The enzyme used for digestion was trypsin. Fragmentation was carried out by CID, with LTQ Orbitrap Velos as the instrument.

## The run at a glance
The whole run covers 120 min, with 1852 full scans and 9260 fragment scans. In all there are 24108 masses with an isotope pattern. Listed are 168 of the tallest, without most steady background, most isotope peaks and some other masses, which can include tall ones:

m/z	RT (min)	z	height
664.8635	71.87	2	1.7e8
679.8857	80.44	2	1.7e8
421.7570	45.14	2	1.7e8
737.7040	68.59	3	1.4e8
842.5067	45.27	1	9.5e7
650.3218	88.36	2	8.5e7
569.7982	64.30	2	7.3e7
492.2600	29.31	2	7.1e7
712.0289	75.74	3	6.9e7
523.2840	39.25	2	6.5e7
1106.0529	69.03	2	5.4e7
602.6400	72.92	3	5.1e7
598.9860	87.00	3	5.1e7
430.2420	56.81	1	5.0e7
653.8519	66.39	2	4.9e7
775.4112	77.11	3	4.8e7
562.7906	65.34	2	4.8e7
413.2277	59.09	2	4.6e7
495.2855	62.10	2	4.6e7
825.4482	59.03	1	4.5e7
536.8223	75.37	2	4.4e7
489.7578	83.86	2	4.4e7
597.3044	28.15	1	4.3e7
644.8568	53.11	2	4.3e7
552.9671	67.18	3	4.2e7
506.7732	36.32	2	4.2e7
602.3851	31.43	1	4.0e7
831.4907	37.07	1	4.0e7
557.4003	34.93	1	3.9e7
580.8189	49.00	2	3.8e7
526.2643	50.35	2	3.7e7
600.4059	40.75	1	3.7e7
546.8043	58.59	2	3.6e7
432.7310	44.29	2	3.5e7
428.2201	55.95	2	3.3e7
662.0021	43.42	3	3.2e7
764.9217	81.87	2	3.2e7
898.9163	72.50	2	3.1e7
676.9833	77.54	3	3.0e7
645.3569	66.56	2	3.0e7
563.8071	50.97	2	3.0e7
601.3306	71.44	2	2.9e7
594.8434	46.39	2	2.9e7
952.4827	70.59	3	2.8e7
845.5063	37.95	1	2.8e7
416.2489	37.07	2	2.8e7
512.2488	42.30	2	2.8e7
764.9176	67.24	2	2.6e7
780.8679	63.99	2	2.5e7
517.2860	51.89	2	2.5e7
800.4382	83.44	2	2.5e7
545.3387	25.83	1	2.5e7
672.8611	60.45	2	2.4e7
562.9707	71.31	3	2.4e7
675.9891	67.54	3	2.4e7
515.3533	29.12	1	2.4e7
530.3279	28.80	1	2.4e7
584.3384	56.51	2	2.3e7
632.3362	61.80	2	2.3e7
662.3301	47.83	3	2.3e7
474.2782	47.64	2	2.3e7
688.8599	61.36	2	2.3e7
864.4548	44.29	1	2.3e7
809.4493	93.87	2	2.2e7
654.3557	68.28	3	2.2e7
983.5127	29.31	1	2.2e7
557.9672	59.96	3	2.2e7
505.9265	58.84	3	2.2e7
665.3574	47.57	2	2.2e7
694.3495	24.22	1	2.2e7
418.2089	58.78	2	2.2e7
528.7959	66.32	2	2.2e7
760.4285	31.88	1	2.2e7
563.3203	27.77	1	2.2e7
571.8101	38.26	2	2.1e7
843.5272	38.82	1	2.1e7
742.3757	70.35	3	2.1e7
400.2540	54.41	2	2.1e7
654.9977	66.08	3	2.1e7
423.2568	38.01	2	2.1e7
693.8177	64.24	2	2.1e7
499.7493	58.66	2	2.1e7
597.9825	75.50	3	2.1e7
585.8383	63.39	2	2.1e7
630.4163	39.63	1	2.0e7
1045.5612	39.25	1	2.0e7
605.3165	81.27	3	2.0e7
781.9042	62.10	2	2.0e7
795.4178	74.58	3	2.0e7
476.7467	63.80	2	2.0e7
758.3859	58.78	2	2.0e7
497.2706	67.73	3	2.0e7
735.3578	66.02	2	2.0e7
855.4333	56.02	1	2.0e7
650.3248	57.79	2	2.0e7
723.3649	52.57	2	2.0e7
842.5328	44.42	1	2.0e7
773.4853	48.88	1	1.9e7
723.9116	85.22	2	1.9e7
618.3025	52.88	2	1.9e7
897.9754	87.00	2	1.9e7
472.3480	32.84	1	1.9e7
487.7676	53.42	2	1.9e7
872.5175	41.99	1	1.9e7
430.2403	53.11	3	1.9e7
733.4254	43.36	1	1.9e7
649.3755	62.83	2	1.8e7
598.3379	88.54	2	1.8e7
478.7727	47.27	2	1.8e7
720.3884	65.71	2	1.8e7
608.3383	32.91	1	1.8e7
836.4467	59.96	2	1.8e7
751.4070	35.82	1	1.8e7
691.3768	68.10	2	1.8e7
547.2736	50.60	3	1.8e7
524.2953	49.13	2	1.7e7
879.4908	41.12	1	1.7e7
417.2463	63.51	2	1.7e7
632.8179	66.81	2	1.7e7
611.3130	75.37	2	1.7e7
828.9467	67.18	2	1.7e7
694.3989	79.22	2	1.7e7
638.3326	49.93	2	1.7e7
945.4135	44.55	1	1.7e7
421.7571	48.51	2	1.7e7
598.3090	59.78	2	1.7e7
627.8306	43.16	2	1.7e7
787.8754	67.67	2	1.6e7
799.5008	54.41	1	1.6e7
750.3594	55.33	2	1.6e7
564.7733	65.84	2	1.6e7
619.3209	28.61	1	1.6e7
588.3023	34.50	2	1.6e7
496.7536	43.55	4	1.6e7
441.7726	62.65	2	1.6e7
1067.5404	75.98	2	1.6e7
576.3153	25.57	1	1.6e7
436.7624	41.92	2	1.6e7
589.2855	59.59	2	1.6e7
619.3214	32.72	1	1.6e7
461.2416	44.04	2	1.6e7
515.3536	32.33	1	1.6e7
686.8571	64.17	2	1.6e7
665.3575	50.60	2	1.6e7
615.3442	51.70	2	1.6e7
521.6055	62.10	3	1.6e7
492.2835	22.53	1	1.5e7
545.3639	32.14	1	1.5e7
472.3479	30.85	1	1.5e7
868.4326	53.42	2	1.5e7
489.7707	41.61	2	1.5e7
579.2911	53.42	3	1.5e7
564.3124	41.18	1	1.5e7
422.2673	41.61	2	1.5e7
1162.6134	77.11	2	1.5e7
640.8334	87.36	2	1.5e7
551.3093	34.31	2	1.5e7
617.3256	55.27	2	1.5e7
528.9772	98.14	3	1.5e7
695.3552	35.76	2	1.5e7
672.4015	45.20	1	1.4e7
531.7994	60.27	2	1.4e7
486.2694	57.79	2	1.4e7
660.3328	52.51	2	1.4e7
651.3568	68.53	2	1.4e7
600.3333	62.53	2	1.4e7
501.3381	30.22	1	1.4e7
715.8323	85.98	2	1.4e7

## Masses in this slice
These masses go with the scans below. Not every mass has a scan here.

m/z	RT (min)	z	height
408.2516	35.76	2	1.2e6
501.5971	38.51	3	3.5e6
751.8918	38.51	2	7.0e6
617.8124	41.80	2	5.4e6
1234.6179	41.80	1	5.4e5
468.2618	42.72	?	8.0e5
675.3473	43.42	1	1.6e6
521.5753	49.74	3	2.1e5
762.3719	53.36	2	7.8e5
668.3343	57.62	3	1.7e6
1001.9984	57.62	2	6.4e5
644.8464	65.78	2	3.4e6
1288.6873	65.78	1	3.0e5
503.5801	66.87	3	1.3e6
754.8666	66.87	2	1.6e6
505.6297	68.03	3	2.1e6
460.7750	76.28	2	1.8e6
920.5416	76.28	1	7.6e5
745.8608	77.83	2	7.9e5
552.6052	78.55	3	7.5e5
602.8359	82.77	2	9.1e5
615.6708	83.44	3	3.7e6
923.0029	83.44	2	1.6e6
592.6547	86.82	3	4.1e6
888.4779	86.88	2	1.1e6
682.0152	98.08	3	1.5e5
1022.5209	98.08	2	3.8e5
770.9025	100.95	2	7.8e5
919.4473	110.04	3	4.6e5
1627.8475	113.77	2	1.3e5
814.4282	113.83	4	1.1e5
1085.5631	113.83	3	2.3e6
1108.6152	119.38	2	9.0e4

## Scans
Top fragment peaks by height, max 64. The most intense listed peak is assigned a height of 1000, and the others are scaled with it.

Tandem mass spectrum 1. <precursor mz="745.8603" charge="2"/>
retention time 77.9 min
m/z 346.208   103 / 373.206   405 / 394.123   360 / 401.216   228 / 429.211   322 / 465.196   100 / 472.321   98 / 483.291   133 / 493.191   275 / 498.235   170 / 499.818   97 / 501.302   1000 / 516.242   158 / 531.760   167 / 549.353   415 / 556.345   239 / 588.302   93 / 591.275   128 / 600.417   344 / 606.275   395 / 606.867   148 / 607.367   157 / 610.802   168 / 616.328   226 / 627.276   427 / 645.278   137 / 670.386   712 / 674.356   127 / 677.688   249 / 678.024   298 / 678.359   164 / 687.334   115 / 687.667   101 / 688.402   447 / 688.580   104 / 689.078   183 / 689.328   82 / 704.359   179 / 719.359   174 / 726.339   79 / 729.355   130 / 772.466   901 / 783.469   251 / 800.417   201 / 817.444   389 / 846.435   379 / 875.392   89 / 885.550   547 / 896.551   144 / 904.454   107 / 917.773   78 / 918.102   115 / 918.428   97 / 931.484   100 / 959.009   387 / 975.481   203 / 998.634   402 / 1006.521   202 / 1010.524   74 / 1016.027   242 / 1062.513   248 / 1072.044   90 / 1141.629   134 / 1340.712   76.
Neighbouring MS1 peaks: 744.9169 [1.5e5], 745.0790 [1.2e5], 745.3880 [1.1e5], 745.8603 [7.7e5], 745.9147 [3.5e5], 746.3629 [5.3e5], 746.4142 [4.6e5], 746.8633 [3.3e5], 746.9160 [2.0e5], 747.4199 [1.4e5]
Assigned peaks:
373.206  y3
501.302  y4
616.328  y5
846.435  y7
975.481  y8
1062.513  y9
531.760  y9++
588.302  y10++
429.211  b4
516.242  b5
645.278  b6
875.392  b8
483.291  y4-H2O
729.355  y6-H2O
498.235  b5-H2O
627.276  b6-H2O
726.339  b7-H2O
401.216  a4
Candidates:
#1 (pyro)-QGFLSEVMDKPEK: 0.99

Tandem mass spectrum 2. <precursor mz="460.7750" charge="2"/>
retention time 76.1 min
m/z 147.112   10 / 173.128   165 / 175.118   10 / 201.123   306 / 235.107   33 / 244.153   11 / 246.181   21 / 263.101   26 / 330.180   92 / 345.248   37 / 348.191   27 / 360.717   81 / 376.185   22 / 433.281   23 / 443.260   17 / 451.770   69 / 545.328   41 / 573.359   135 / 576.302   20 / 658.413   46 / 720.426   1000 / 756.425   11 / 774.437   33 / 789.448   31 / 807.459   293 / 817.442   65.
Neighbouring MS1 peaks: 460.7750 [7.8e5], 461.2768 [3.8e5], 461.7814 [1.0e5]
Assigned peaks:
147.112  y1
246.181  y2
345.248  y3
573.359  y5
720.426  y6
360.717  y6++
807.459  y7
201.123  b2
348.191  b3
576.302  b5
774.437  b7
789.448  y7-H2O
330.180  b3-H2O
443.260  b4-H2O
756.425  b7-H2O
173.128  a2
451.770  prec-H2O++
235.107  internal-SF
376.185  internal-FLD
Candidates:
#1 ISFLDVVK: 0.99

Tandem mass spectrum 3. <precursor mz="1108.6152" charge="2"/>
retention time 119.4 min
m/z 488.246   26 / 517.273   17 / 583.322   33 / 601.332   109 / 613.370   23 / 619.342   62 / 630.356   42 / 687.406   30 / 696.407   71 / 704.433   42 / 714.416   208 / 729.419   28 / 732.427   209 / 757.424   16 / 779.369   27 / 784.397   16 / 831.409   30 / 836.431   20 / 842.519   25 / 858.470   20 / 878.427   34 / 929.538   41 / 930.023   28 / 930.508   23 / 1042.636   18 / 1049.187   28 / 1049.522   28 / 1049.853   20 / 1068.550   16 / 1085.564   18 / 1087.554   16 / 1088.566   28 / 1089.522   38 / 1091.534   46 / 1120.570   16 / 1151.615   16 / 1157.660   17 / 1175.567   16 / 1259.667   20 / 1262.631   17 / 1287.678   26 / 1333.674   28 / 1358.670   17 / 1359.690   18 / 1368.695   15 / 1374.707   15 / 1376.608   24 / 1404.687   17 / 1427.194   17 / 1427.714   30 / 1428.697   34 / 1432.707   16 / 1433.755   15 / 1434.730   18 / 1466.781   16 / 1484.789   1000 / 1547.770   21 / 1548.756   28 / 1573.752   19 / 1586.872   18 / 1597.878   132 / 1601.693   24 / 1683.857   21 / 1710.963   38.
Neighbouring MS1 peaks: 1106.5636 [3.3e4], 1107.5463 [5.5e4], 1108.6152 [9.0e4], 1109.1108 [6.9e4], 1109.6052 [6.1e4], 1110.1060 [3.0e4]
Assigned peaks:
517.273  y5
630.356  y6
729.419  y7
842.519  y8
929.538  y9
1042.636  y10
1157.660  y11
1484.789  y14
1597.878  y15
1710.963  y16
619.342  b6
732.427  b7
1287.678  b12
1374.707  b13
1586.872  b15
1466.781  y14-H2O
488.246  b5-H2O
601.332  b6-H2O
714.416  b7-H2O
704.433  a7
Candidates:
#1 TSGLFLLPETDLSLVLAEAAR: 0.90

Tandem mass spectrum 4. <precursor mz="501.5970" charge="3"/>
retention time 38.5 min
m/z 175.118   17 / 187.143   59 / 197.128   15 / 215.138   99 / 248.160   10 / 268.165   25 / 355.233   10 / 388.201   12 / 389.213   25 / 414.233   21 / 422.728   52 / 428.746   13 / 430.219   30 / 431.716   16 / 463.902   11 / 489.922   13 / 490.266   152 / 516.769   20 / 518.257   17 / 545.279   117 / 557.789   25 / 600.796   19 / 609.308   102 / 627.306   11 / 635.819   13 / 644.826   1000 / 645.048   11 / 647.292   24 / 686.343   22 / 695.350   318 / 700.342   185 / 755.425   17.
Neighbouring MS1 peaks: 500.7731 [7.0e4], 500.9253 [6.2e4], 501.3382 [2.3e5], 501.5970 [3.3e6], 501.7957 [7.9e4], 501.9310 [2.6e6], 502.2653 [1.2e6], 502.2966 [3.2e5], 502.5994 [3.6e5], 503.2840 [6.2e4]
Assigned peaks:
175.118  y1
389.213  y3
518.257  y4
647.292  y5
388.201  y6++
431.716  y7++
516.769  y9++
545.279  y10++
609.308  y11++
644.826  y12++
430.219  y12+++
695.350  y13++
463.902  y13+++
215.138  b2
414.233  b4
428.746  b9++
557.789  b11++
600.796  y11-NH3++
635.819  y12-H2O++
686.343  y13-H2O++
197.128  b2-H2O
268.165  b3-H2O
187.143  a2
Candidates:
#1 ITAQGGLSKEEVDR: 0.99

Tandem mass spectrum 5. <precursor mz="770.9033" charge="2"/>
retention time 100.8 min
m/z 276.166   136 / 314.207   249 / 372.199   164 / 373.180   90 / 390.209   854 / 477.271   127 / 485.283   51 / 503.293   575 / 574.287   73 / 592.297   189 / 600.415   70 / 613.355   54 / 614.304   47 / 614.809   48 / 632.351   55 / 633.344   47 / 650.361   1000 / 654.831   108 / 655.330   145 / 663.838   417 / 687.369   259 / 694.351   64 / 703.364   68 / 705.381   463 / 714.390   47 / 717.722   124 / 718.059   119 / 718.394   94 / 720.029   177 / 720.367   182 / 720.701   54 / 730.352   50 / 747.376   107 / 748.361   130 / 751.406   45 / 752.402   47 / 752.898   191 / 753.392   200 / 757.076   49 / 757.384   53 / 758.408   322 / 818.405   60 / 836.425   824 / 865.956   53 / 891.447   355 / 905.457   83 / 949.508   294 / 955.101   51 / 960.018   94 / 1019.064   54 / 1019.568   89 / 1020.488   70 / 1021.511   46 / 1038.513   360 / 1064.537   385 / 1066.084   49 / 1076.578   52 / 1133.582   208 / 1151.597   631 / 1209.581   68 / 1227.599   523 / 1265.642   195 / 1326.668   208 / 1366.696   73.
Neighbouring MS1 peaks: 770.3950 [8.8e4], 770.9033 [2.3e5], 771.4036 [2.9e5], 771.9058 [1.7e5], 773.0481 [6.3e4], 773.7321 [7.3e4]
Assigned peaks:
276.166  y2
390.209  y3
503.293  y4
650.361  y5
836.425  y7
949.508  y8
1064.537  y9
1227.599  y10
614.304  y10++
1326.668  y11
663.838  y11++
314.207  b3
477.271  b4
592.297  b5
705.381  b6
891.447  b8
1038.513  b9
1151.597  b10
1265.642  b11
1366.696  b12
372.199  y3-H2O
373.180  y3-NH3
485.283  y4-H2O
632.351  y5-H2O
747.376  y6-H2O
748.361  y6-NH3
1209.581  y10-H2O
654.831  y11-H2O++
655.330  y11-NH3++
574.287  b5-H2O
687.369  b6-H2O
758.408  b7-H2O
1133.582  b10-H2O
614.809  y10++ iso1
Candidates:
#1 TLVYDLADFLNTR: 0.99

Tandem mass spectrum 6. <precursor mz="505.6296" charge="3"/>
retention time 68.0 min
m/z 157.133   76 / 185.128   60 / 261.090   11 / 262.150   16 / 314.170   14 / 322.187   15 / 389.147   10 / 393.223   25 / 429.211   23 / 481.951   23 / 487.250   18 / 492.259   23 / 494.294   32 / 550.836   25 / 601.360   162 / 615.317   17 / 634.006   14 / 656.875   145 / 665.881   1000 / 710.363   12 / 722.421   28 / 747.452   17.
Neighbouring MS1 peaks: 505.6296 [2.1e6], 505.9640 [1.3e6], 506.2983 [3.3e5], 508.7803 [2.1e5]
Assigned peaks:
494.294  y8++
550.836  y9++
601.360  y10++
665.881  y11++
722.421  y12++
481.951  y12+++
185.128  b2
314.170  b3
656.875  y11-H2O++
157.133  a2
Candidates:
#1 ALETLTLDRELLK: 0.45
#2 ALETLTLDREILK: 0.45

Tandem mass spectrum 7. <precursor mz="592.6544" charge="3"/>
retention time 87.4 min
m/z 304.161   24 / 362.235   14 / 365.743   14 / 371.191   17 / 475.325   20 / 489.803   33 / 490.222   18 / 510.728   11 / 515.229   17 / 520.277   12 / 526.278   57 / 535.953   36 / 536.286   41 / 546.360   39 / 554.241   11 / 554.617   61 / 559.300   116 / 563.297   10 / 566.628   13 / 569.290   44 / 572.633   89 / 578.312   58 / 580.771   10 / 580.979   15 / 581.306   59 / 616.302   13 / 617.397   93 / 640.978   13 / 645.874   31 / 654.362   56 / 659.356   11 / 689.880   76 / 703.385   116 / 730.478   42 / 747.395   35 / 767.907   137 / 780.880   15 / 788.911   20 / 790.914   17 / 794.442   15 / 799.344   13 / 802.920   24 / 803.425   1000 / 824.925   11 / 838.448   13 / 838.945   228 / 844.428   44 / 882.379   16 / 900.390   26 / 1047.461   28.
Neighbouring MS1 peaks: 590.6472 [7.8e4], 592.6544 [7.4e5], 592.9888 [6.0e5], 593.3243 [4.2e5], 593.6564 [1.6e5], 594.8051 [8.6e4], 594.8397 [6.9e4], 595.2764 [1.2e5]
Assigned peaks:
304.161  y2
490.222  y4
645.874  y11++
703.385  y12++
767.907  y13++
803.425  y14++
535.953  y14+++
838.945  y15++
371.191  b4
536.286  y14+++ iso1
Candidates:
#1 VAAEDIFVTVLKGQ(deam)ER: 0.85

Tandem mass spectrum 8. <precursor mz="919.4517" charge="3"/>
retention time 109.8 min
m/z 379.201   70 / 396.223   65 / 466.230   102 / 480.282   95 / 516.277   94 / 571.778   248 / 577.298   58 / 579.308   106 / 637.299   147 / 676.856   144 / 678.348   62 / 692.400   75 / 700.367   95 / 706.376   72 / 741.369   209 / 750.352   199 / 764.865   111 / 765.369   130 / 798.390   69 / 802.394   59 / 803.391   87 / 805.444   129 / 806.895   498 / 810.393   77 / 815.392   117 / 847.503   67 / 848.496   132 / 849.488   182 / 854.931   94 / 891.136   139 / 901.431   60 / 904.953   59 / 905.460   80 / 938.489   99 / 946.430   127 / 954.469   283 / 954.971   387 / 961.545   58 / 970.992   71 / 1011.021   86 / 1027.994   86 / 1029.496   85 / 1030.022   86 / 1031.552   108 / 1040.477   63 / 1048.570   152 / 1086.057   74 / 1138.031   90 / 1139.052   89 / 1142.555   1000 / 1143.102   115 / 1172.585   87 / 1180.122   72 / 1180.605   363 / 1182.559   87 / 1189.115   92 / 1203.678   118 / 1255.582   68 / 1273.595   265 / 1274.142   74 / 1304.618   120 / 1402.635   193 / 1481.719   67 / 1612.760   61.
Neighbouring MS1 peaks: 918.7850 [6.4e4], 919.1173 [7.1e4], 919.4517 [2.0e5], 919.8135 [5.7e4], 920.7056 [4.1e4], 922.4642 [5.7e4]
Assigned peaks:
480.282  y4
700.367  y6
815.392  y7
946.430  y8
1142.555  y10
571.778  y10++
1273.595  y11
637.299  y11++
1402.635  y12
938.489  b9
676.856  b13++
741.369  b14++
1612.760  b15
806.895  b15++
904.953  b17++
1027.994  b19++
1138.031  b21++
1304.618  b24++
1255.582  y11-H2O
798.390  b15-NH3++
905.460  b17++ iso1
Candidates:
#1 KNPDDLAAIISDVEMPVMDGYSFVK at M+2: 0.90

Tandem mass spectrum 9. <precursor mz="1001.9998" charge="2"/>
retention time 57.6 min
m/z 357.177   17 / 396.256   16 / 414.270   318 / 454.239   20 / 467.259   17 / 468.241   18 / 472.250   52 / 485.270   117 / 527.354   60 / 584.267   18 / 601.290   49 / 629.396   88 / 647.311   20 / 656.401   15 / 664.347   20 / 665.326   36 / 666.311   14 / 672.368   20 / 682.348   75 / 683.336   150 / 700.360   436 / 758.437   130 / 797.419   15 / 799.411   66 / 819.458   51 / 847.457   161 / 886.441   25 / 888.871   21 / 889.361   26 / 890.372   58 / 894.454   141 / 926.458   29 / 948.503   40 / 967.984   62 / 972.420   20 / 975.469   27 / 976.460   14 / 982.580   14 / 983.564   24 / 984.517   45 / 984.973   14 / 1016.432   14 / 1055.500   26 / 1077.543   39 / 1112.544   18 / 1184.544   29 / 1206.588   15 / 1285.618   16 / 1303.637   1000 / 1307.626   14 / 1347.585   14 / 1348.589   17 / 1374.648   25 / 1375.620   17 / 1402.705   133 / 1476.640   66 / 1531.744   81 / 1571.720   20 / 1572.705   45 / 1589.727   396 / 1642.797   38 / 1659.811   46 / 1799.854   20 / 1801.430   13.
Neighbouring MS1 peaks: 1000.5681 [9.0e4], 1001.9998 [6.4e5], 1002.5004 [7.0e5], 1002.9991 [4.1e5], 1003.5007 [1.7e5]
Assigned peaks:
414.270  y4
527.354  y5
656.401  y6
819.458  y7
948.503  y8
1077.543  y9
1206.588  y10
1303.637  y11
1402.705  y12
1531.744  y13
1659.811  y14
894.454  y15++
472.250  b4
601.290  b5
700.360  b6
797.419  b7
926.458  b8
1055.500  b9
1184.544  b10
1347.585  b11
1476.640  b12
1589.727  b13
1799.854  b15
1285.618  y11-H2O
1642.797  y14-NH3
454.239  b4-H2O
584.267  b5-NH3
682.348  b6-H2O
683.336  b6-NH3
1571.720  b13-H2O
1572.705  b13-NH3
672.368  a6
357.177  internal-QEV
485.270  internal-KQEV
1348.589  b11 iso1
Candidates:
#1 SQKQEVPEEEYEIPIGK: 0.99

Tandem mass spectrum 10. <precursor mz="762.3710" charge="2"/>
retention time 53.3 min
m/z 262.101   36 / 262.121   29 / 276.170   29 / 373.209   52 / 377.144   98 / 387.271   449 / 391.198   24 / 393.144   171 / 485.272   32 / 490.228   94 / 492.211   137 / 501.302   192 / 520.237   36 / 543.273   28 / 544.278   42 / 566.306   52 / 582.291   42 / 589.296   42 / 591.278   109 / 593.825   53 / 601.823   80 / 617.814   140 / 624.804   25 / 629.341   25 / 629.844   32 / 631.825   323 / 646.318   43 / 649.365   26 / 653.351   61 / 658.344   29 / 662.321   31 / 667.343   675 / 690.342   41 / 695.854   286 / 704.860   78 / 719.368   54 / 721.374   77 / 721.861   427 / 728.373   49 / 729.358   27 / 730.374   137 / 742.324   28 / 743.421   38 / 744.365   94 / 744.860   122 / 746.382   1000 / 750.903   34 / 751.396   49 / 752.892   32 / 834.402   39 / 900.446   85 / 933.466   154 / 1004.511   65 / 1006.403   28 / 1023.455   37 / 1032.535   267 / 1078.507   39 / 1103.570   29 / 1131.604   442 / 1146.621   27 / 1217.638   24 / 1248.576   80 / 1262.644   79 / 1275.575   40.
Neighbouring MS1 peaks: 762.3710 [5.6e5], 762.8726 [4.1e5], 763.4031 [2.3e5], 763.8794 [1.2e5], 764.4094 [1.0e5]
Assigned peaks:
373.209  y3
501.302  y4
1078.507  y9
662.321  b6
1023.455  b9
1248.576  b11
624.804  b11++
744.365  b7-NH3
1006.403  b9-NH3
730.374  prec-CH4SO++
Candidates:
#1 QGFLSEVM(ox)DKPEK: 0.90

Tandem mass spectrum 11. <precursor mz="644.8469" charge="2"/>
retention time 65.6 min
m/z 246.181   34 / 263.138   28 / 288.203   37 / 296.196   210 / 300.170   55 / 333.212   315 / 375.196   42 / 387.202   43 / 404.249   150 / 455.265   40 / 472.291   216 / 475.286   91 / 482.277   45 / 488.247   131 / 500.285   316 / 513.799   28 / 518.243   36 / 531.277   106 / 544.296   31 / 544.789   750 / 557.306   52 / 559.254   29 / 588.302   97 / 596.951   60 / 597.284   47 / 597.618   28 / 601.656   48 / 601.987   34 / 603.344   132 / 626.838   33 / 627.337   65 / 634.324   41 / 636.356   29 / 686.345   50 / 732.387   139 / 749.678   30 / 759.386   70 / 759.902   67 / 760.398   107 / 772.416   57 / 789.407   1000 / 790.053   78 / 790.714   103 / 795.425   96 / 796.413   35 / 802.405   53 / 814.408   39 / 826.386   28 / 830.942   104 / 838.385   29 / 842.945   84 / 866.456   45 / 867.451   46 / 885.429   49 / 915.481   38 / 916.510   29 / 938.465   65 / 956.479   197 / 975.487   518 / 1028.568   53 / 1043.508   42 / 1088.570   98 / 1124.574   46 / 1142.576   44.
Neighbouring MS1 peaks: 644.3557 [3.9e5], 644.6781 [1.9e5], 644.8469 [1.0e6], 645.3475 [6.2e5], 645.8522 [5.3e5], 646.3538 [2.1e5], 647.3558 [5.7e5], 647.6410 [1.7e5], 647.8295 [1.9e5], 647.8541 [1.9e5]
Assigned peaks:
246.181  y2
333.212  y3
404.249  y4
475.286  y5
603.344  y6
732.387  y7
789.407  y8
975.487  y9
488.247  y9++
1088.570  y10
544.789  y10++
588.302  y11++
500.285  b4
557.306  b5
686.345  b6
814.408  b7
956.479  b9
1043.508  b10
1142.576  b11
296.196  b3-H2O
482.277  b4-H2O
938.465  b9-H2O
1124.574  b11-H2O
472.291  a4
300.170  internal-LW
387.202  internal-SLW
Candidates:
#1 LSLWGEQAASVK: 0.99

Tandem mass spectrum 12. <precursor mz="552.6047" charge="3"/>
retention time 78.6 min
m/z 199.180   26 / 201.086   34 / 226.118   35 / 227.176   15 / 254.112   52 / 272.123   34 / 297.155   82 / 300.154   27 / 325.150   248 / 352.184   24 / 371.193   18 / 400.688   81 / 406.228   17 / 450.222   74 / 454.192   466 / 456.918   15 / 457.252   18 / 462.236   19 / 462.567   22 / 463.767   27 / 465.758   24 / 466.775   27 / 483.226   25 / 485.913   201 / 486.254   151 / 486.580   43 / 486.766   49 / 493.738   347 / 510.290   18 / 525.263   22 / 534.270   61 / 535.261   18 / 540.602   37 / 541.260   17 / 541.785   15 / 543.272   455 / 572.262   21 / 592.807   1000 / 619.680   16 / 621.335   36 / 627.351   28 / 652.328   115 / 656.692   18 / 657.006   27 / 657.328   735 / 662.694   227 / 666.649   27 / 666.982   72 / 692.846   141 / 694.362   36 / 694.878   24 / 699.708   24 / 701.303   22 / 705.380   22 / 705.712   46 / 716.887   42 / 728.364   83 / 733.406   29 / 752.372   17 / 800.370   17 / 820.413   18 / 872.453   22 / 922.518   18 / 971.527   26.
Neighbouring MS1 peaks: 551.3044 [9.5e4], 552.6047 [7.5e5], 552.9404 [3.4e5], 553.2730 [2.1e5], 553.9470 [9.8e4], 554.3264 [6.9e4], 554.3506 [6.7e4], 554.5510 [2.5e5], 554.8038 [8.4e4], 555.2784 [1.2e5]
Assigned peaks:
572.262  y4
701.303  y5
800.370  y6
400.688  y6++
450.222  y7++
493.738  y8++
543.272  y9++
592.807  y10++
657.328  y11++
692.846  y12++
462.236  y12+++
728.364  y13++
485.913  y13+++
201.086  b2
272.123  b3
534.270  y9-H2O++
254.112  b3-H2O
325.150  b4-H2O
454.192  b5-H2O
652.328  b7-H2O
300.154  internal-AQ(deam)V
371.193  internal-AAQ(deam)V
462.567  y12+++ iso1
Candidates:
#1 EAAAQ(deam)VVSVVEHMER: 0.99

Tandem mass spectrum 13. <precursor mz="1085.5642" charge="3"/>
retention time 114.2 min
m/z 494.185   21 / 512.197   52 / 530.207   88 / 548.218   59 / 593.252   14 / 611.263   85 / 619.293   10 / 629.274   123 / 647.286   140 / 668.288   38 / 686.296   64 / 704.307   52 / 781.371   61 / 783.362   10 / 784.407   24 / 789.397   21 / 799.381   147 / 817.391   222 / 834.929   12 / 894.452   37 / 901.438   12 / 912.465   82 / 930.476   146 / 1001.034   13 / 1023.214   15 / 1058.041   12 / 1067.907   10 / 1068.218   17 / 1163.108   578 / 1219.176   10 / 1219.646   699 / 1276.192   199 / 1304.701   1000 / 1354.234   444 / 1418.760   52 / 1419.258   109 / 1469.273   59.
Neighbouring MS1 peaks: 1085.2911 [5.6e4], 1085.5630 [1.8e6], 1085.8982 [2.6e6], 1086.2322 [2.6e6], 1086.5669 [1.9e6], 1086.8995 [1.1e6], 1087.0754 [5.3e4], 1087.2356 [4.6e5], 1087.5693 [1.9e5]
Assigned peaks:
901.438  y7
784.407  y13++
834.929  y14++
1058.041  y18++
1163.108  y20++
1219.646  y21++
1276.192  y22++
1304.701  y23++
1354.234  y24++
1418.760  y25++
1469.273  y26++
548.218  b5
647.286  b6
704.307  b7
817.391  b8
930.476  b9
530.207  b5-H2O
629.274  b6-H2O
686.296  b7-H2O
799.381  b8-H2O
912.465  b9-H2O
619.293  a6
789.397  a8
1419.258  y25++ iso1
Candidates:
#1 STETEVGIIPIDAIFTPINKVN(deam)YFVESTR: 0.45
#2 STETEVGIIPIDAIFTPIN(deam)KVNYFVESTR: 0.40

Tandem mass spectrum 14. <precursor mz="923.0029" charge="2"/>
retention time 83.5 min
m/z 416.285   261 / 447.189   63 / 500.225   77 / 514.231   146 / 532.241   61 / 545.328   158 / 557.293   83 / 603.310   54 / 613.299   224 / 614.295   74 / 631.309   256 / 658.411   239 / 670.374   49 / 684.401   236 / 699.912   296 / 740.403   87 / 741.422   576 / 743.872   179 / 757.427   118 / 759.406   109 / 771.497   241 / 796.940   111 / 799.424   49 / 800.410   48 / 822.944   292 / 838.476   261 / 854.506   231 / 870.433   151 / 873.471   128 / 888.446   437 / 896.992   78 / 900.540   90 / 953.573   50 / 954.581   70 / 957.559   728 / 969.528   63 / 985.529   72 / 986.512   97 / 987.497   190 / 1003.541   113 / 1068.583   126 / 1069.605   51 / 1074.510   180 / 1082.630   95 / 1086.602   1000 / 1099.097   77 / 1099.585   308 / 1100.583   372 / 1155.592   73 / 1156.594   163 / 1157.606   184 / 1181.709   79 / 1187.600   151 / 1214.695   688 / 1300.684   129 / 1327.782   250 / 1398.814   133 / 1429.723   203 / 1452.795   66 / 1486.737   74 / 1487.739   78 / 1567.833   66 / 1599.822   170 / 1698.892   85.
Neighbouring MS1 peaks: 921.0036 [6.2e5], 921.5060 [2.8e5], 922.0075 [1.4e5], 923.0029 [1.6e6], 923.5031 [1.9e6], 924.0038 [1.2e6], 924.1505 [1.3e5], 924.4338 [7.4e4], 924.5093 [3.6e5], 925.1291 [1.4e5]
Assigned peaks:
416.285  y4
545.328  y5
658.411  y6
771.497  y7
900.540  y8
957.559  y9
1086.602  y10
1214.695  y11
1327.782  y12
1398.814  y13
699.912  y13++
757.427  y14++
822.944  y15++
873.471  y16++
447.189  b4
631.309  b6
759.406  b7
888.446  b8
1074.510  b10
1187.600  b11
1300.684  b12
1429.723  b13
1486.737  b14
743.872  b14++
1599.822  b15
800.410  b15++
1698.892  b16
1068.583  y10-H2O
613.299  b6-H2O
870.433  b8-H2O
1487.739  b14 iso1
Candidates:
#1 VTMDALKEGEILEGIVK: 0.99

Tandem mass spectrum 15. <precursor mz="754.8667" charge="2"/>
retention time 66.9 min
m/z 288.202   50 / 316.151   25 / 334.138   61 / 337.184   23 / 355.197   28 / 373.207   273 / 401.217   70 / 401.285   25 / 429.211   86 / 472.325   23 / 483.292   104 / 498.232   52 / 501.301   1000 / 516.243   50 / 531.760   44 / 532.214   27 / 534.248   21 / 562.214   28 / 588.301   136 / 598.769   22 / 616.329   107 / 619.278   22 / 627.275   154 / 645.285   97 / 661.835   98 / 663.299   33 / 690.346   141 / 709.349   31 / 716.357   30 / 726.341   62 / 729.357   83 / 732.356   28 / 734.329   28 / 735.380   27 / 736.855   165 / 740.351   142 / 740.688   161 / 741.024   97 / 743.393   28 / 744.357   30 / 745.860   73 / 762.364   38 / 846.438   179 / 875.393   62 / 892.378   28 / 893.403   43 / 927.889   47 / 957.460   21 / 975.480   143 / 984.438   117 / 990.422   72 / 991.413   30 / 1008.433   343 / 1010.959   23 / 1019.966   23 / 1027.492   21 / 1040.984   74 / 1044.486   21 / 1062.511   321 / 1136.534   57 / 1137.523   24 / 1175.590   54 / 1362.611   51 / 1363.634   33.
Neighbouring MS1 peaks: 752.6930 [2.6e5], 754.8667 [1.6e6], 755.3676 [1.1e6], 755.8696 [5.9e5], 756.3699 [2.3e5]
Relative to scan 10, the neutral mass is about 15.01 Da lighter. Shared peaks include that scan's y3 and y4. Moved by the same mass: that scan's b9 to 1008.433.
Assigned peaks:
373.207  y3
501.301  y4
616.329  y5
846.438  y7
975.480  y8
1062.511  y9
531.760  y9++
1175.590  y10
588.301  y10++
661.835  y11++
690.346  y12++
334.138  b3
663.299  b6
762.364  b7
893.403  b8
1008.433  b9
1136.534  b10
1362.611  b12
355.197  y3-H2O
483.292  y4-H2O
729.357  y6-H2O
957.460  y8-H2O
429.211  b4-H2O
516.243  b5-H2O
645.285  b6-H2O
744.357  b7-H2O
875.393  b8-H2O
990.422  b9-H2O
991.413  b9-NH3
745.860  prec-H2O++
316.151  internal-SEV
Candidates:
#1 Q(deam)GFLSEVMDKPEK: 0.99

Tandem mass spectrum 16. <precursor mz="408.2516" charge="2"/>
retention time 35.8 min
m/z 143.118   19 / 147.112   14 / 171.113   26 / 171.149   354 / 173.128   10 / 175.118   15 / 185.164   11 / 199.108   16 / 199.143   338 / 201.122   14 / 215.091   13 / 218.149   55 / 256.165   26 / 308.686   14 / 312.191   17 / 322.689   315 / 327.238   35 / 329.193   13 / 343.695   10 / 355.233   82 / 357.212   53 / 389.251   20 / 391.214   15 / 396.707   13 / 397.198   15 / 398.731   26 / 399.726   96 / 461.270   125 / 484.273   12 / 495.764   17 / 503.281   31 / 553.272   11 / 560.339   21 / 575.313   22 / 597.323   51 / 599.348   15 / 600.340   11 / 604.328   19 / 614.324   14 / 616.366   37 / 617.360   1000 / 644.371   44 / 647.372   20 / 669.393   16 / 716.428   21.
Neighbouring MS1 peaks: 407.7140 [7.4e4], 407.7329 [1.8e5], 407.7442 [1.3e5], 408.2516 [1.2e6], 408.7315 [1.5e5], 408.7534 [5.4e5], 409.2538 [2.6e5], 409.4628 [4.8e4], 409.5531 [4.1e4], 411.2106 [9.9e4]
Assigned peaks:
147.112  y1
461.270  y5
560.339  y6
617.360  y7
716.428  y8
199.143  b2
256.165  b3
355.233  b4
669.393  b8
599.348  y7-H2O
171.149  a2
327.238  a4
143.118  internal-AV-CO
171.113  internal-AV
Candidates:
#1 VVGVGSAVK: 0.95

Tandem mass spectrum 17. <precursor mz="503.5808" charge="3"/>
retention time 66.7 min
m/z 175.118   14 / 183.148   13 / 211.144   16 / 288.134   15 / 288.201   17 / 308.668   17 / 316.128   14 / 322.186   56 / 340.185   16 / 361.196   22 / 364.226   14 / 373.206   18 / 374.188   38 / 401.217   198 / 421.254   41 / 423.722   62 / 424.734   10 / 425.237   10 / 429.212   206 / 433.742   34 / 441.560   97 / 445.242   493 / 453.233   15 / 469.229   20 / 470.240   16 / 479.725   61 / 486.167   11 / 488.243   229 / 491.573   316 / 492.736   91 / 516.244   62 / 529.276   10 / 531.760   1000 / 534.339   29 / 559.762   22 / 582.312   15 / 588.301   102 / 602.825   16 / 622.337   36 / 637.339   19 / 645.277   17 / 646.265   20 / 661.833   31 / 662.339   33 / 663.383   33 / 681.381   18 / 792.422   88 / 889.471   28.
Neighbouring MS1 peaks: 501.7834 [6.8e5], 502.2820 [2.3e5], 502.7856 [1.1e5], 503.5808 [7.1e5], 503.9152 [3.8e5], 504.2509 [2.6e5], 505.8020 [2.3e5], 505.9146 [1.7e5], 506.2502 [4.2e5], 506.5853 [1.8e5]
The same neutral mass as scan 15, at another charge and at about the same time. The peaks in common include scan 15's y3, y9++, y10++ and y11++.
Assigned peaks:
373.206  y3
308.668  y5++
374.188  y6++
423.722  y7++
488.243  y8++
531.760  y9++
588.301  y10++
661.833  y11++
441.560  y11+++
479.725  y8-NH3++
316.128  b3-H2O
429.212  b4-H2O
516.244  b5-H2O
646.265  b6-NH3
559.762  b10-H2O++
662.339  y11++ iso1
Candidates:
#1 Q(deam)GFLSEVMDKPEK: 0.90

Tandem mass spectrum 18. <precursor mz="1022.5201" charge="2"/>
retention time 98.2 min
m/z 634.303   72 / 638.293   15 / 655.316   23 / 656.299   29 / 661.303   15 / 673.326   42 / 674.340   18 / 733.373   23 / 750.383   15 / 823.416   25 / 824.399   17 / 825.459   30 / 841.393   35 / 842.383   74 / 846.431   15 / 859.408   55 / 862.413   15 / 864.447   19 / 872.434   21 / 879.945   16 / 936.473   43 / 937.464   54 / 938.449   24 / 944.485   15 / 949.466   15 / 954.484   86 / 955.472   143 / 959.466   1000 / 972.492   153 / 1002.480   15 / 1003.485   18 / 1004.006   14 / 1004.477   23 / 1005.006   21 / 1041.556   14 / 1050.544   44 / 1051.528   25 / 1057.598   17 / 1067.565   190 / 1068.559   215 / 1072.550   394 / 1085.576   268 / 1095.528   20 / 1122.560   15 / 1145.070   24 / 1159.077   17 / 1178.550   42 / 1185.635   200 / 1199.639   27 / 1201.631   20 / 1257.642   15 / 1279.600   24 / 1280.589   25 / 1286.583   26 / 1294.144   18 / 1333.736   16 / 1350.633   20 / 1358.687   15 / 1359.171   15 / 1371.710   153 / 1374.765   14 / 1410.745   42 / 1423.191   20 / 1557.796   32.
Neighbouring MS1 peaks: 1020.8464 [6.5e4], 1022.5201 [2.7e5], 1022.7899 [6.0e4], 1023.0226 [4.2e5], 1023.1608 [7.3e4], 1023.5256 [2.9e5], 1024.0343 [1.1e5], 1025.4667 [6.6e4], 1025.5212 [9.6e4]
Assigned peaks:
634.303  y5
733.373  y6
862.413  y7
959.466  y8
1072.550  y9
1185.635  y10
1371.710  y11
1557.796  y12
879.945  y14++
936.473  y15++
673.326  b6
859.408  b7
972.492  b8
1085.576  b9
1410.745  b12
655.316  b6-H2O
656.299  b6-NH3
841.393  b7-H2O
842.383  b7-NH3
954.484  b8-H2O
955.472  b8-NH3
1067.565  b9-H2O
1068.559  b9-NH3
Candidates:
#1 TALSNWWLLPEVTEQEK: 0.99

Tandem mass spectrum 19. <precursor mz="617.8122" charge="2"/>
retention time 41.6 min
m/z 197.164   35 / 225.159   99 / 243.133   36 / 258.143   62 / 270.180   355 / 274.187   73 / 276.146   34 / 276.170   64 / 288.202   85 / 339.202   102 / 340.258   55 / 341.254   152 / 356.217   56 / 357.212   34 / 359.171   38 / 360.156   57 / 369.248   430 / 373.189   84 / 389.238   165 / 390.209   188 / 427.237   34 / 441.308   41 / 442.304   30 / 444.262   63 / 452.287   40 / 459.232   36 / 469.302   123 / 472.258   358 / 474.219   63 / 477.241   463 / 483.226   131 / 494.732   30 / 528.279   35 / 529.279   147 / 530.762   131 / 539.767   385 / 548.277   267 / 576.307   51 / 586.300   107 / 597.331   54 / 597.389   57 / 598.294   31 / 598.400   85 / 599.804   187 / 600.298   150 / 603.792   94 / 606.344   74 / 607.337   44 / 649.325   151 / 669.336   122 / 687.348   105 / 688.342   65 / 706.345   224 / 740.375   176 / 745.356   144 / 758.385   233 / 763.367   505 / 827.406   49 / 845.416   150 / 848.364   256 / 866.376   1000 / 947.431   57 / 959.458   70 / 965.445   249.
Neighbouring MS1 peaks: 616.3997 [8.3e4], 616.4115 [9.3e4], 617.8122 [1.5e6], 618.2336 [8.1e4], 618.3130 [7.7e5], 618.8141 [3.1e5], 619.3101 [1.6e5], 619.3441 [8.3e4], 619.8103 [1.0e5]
Assigned peaks:
390.209  y3
477.241  y4
548.277  y5
649.325  y6
706.345  y7
763.367  y8
866.376  y9
965.445  y10
483.226  y10++
539.767  y11++
270.180  b3
369.248  b4
472.258  b5
529.279  b6
586.300  b7
687.348  b8
758.385  b9
845.416  b10
959.458  b11
459.232  y4-H2O
688.342  y7-H2O
745.356  y8-H2O
848.364  y9-H2O
947.431  y10-H2O
474.219  y10-H2O++
530.762  y11-H2O++
669.336  b8-H2O
740.375  b9-H2O
827.406  b10-H2O
341.254  a4
444.262  a5
373.189  internal-LVCG
Candidates:
#1 GVLVCGGTASNTR: 0.99

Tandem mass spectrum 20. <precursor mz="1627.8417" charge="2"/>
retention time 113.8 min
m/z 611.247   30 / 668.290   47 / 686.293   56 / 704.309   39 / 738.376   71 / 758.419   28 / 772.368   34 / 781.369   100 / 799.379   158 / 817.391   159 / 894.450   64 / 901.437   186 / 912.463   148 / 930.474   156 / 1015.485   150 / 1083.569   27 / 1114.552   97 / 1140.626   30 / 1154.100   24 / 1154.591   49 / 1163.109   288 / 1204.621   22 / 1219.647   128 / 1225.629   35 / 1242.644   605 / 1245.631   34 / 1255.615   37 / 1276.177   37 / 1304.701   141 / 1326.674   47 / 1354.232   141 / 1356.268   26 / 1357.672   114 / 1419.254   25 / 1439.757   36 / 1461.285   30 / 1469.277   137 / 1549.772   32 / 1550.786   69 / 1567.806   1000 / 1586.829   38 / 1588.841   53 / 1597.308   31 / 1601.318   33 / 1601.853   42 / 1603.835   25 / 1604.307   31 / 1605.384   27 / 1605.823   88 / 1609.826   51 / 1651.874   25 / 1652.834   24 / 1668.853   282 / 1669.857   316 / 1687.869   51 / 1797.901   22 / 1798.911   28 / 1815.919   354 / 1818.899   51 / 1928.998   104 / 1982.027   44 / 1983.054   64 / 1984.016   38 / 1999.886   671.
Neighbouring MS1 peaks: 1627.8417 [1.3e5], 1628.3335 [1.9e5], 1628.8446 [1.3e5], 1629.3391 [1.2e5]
Assigned peaks:
738.376  y6
901.437  y7
1015.485  y8
1114.552  y9
1242.644  y10
1357.672  y11
1567.806  y13
1668.853  y14
1815.919  y15
1928.998  y16
1163.109  y20++
1219.647  y21++
1304.701  y23++
1354.232  y24++
1469.277  y26++
704.309  b7
817.391  b8
930.474  b9
1326.674  b13
1439.757  b14
1586.829  b15
1687.869  b16
1550.786  y13-NH3
1797.901  y15-H2O
1982.027  y17-H2O
1154.100  y20-H2O++
1154.591  y20-NH3++
686.293  b7-H2O
799.379  b8-H2O
912.463  b9-H2O
1669.857  b16-H2O
1798.911  y15-H2O iso1
Candidates:
#1 STETEVGIIPIDAIFTPIN(deam)KVNYFVESTR: 0.99

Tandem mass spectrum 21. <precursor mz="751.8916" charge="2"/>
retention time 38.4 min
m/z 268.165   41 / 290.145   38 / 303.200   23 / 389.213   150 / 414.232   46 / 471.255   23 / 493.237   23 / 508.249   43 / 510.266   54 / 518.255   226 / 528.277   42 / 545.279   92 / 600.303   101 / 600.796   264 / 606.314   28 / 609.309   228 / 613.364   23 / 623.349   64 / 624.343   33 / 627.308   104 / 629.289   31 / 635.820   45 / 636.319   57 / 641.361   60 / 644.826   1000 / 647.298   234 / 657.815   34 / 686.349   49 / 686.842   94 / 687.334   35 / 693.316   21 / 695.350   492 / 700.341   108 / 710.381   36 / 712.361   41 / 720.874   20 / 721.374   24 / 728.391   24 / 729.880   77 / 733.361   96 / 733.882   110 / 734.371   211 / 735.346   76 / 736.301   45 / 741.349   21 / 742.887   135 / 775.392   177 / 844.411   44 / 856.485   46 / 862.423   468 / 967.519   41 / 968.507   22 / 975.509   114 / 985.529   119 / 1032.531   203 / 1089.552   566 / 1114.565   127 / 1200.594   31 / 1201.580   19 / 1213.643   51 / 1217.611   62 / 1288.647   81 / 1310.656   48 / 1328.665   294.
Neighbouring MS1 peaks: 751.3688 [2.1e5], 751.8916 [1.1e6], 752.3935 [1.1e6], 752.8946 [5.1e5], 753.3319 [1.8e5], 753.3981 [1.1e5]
Same neutral mass as scan 4, at another charge and at about the same time. Shared peaks include scan 4's b4, y3, y4, y5, y10++, y11++, y12++ and y13++.
Assigned peaks:
290.145  y2
389.213  y3
518.255  y4
647.298  y5
775.392  y6
862.423  y7
975.509  y8
1032.531  y9
1089.552  y10
545.279  y10++
1217.611  y11
609.309  y11++
1288.647  y12
644.826  y12++
695.350  y13++
414.232  b4
471.255  b5
528.277  b6
641.361  b7
728.391  b8
856.485  b9
985.529  b10
1114.565  b11
1213.643  b12
1328.665  b13
629.289  y5-H2O
844.411  y7-H2O
508.249  y9-NH3++
600.303  y11-H2O++
600.796  y11-NH3++
635.820  y12-H2O++
636.319  y12-NH3++
686.349  y13-H2O++
686.842  y13-NH3++
268.165  b3-H2O
510.266  b6-H2O
623.349  b7-H2O
710.381  b8-H2O
967.519  b10-H2O
968.507  b10-NH3
1310.656  b13-H2O
613.364  a7
742.887  prec-H2O++
Candidates:
#1 ITAQGGLSKEEVDR: 0.99

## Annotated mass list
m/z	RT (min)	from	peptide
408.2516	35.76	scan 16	VVGVGSAVK
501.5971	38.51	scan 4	ITAQGGLSKEEVDR
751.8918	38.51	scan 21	ITAQGGLSKEEVDR
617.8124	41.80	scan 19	GVLVCGGTASNTR
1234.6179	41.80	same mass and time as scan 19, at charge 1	GVLVCGGTASNTR
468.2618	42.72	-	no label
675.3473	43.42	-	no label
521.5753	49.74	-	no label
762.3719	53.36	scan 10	QGFLSEVM(ox)DKPEK
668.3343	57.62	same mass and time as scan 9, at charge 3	SQKQEVPEEEYEIPIGK
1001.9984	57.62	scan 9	SQKQEVPEEEYEIPIGK
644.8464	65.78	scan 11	LSLWGEQAASVK
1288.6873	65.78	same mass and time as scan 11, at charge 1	LSLWGEQAASVK
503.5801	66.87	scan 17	Q(deam)GFLSEVMDKPEK
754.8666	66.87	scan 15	Q(deam)GFLSEVMDKPEK
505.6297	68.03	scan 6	ALETLTLDRELLK (I or L uncertain)
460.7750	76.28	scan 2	ISFLDVVK
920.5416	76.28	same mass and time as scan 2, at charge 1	ISFLDVVK
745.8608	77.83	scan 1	(pyro)-QGFLSEVMDKPEK
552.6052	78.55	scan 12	EAAAQ(deam)VVSVVEHMER
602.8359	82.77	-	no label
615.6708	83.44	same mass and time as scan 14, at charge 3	VTMDALKEGEILEGIVK
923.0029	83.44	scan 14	VTMDALKEGEILEGIVK
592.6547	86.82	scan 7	VAAEDIFVTVLKGQ(deam)ER
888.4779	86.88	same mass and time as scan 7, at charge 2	VAAEDIFVTVLKGQ(deam)ER
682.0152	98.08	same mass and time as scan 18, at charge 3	TALSNWWLLPEVTEQEK
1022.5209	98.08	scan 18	TALSNWWLLPEVTEQEK
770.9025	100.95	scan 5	TLVYDLADFLNTR
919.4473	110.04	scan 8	KNPDDLAAIISDVEMPVMDGYSFVK at M+2
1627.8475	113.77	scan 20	STETEVGIIPIDAIFTPIN(deam)KVNYFVESTR
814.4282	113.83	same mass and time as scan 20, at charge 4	STETEVGIIPIDAIFTPIN(deam)KVNYFVESTR
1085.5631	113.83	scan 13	STETEVGIIPIDAIFTPINKVN(deam)YFVESTR (site uncertain)
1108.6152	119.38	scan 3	TSGLFLLPETDLSLVLAEAAR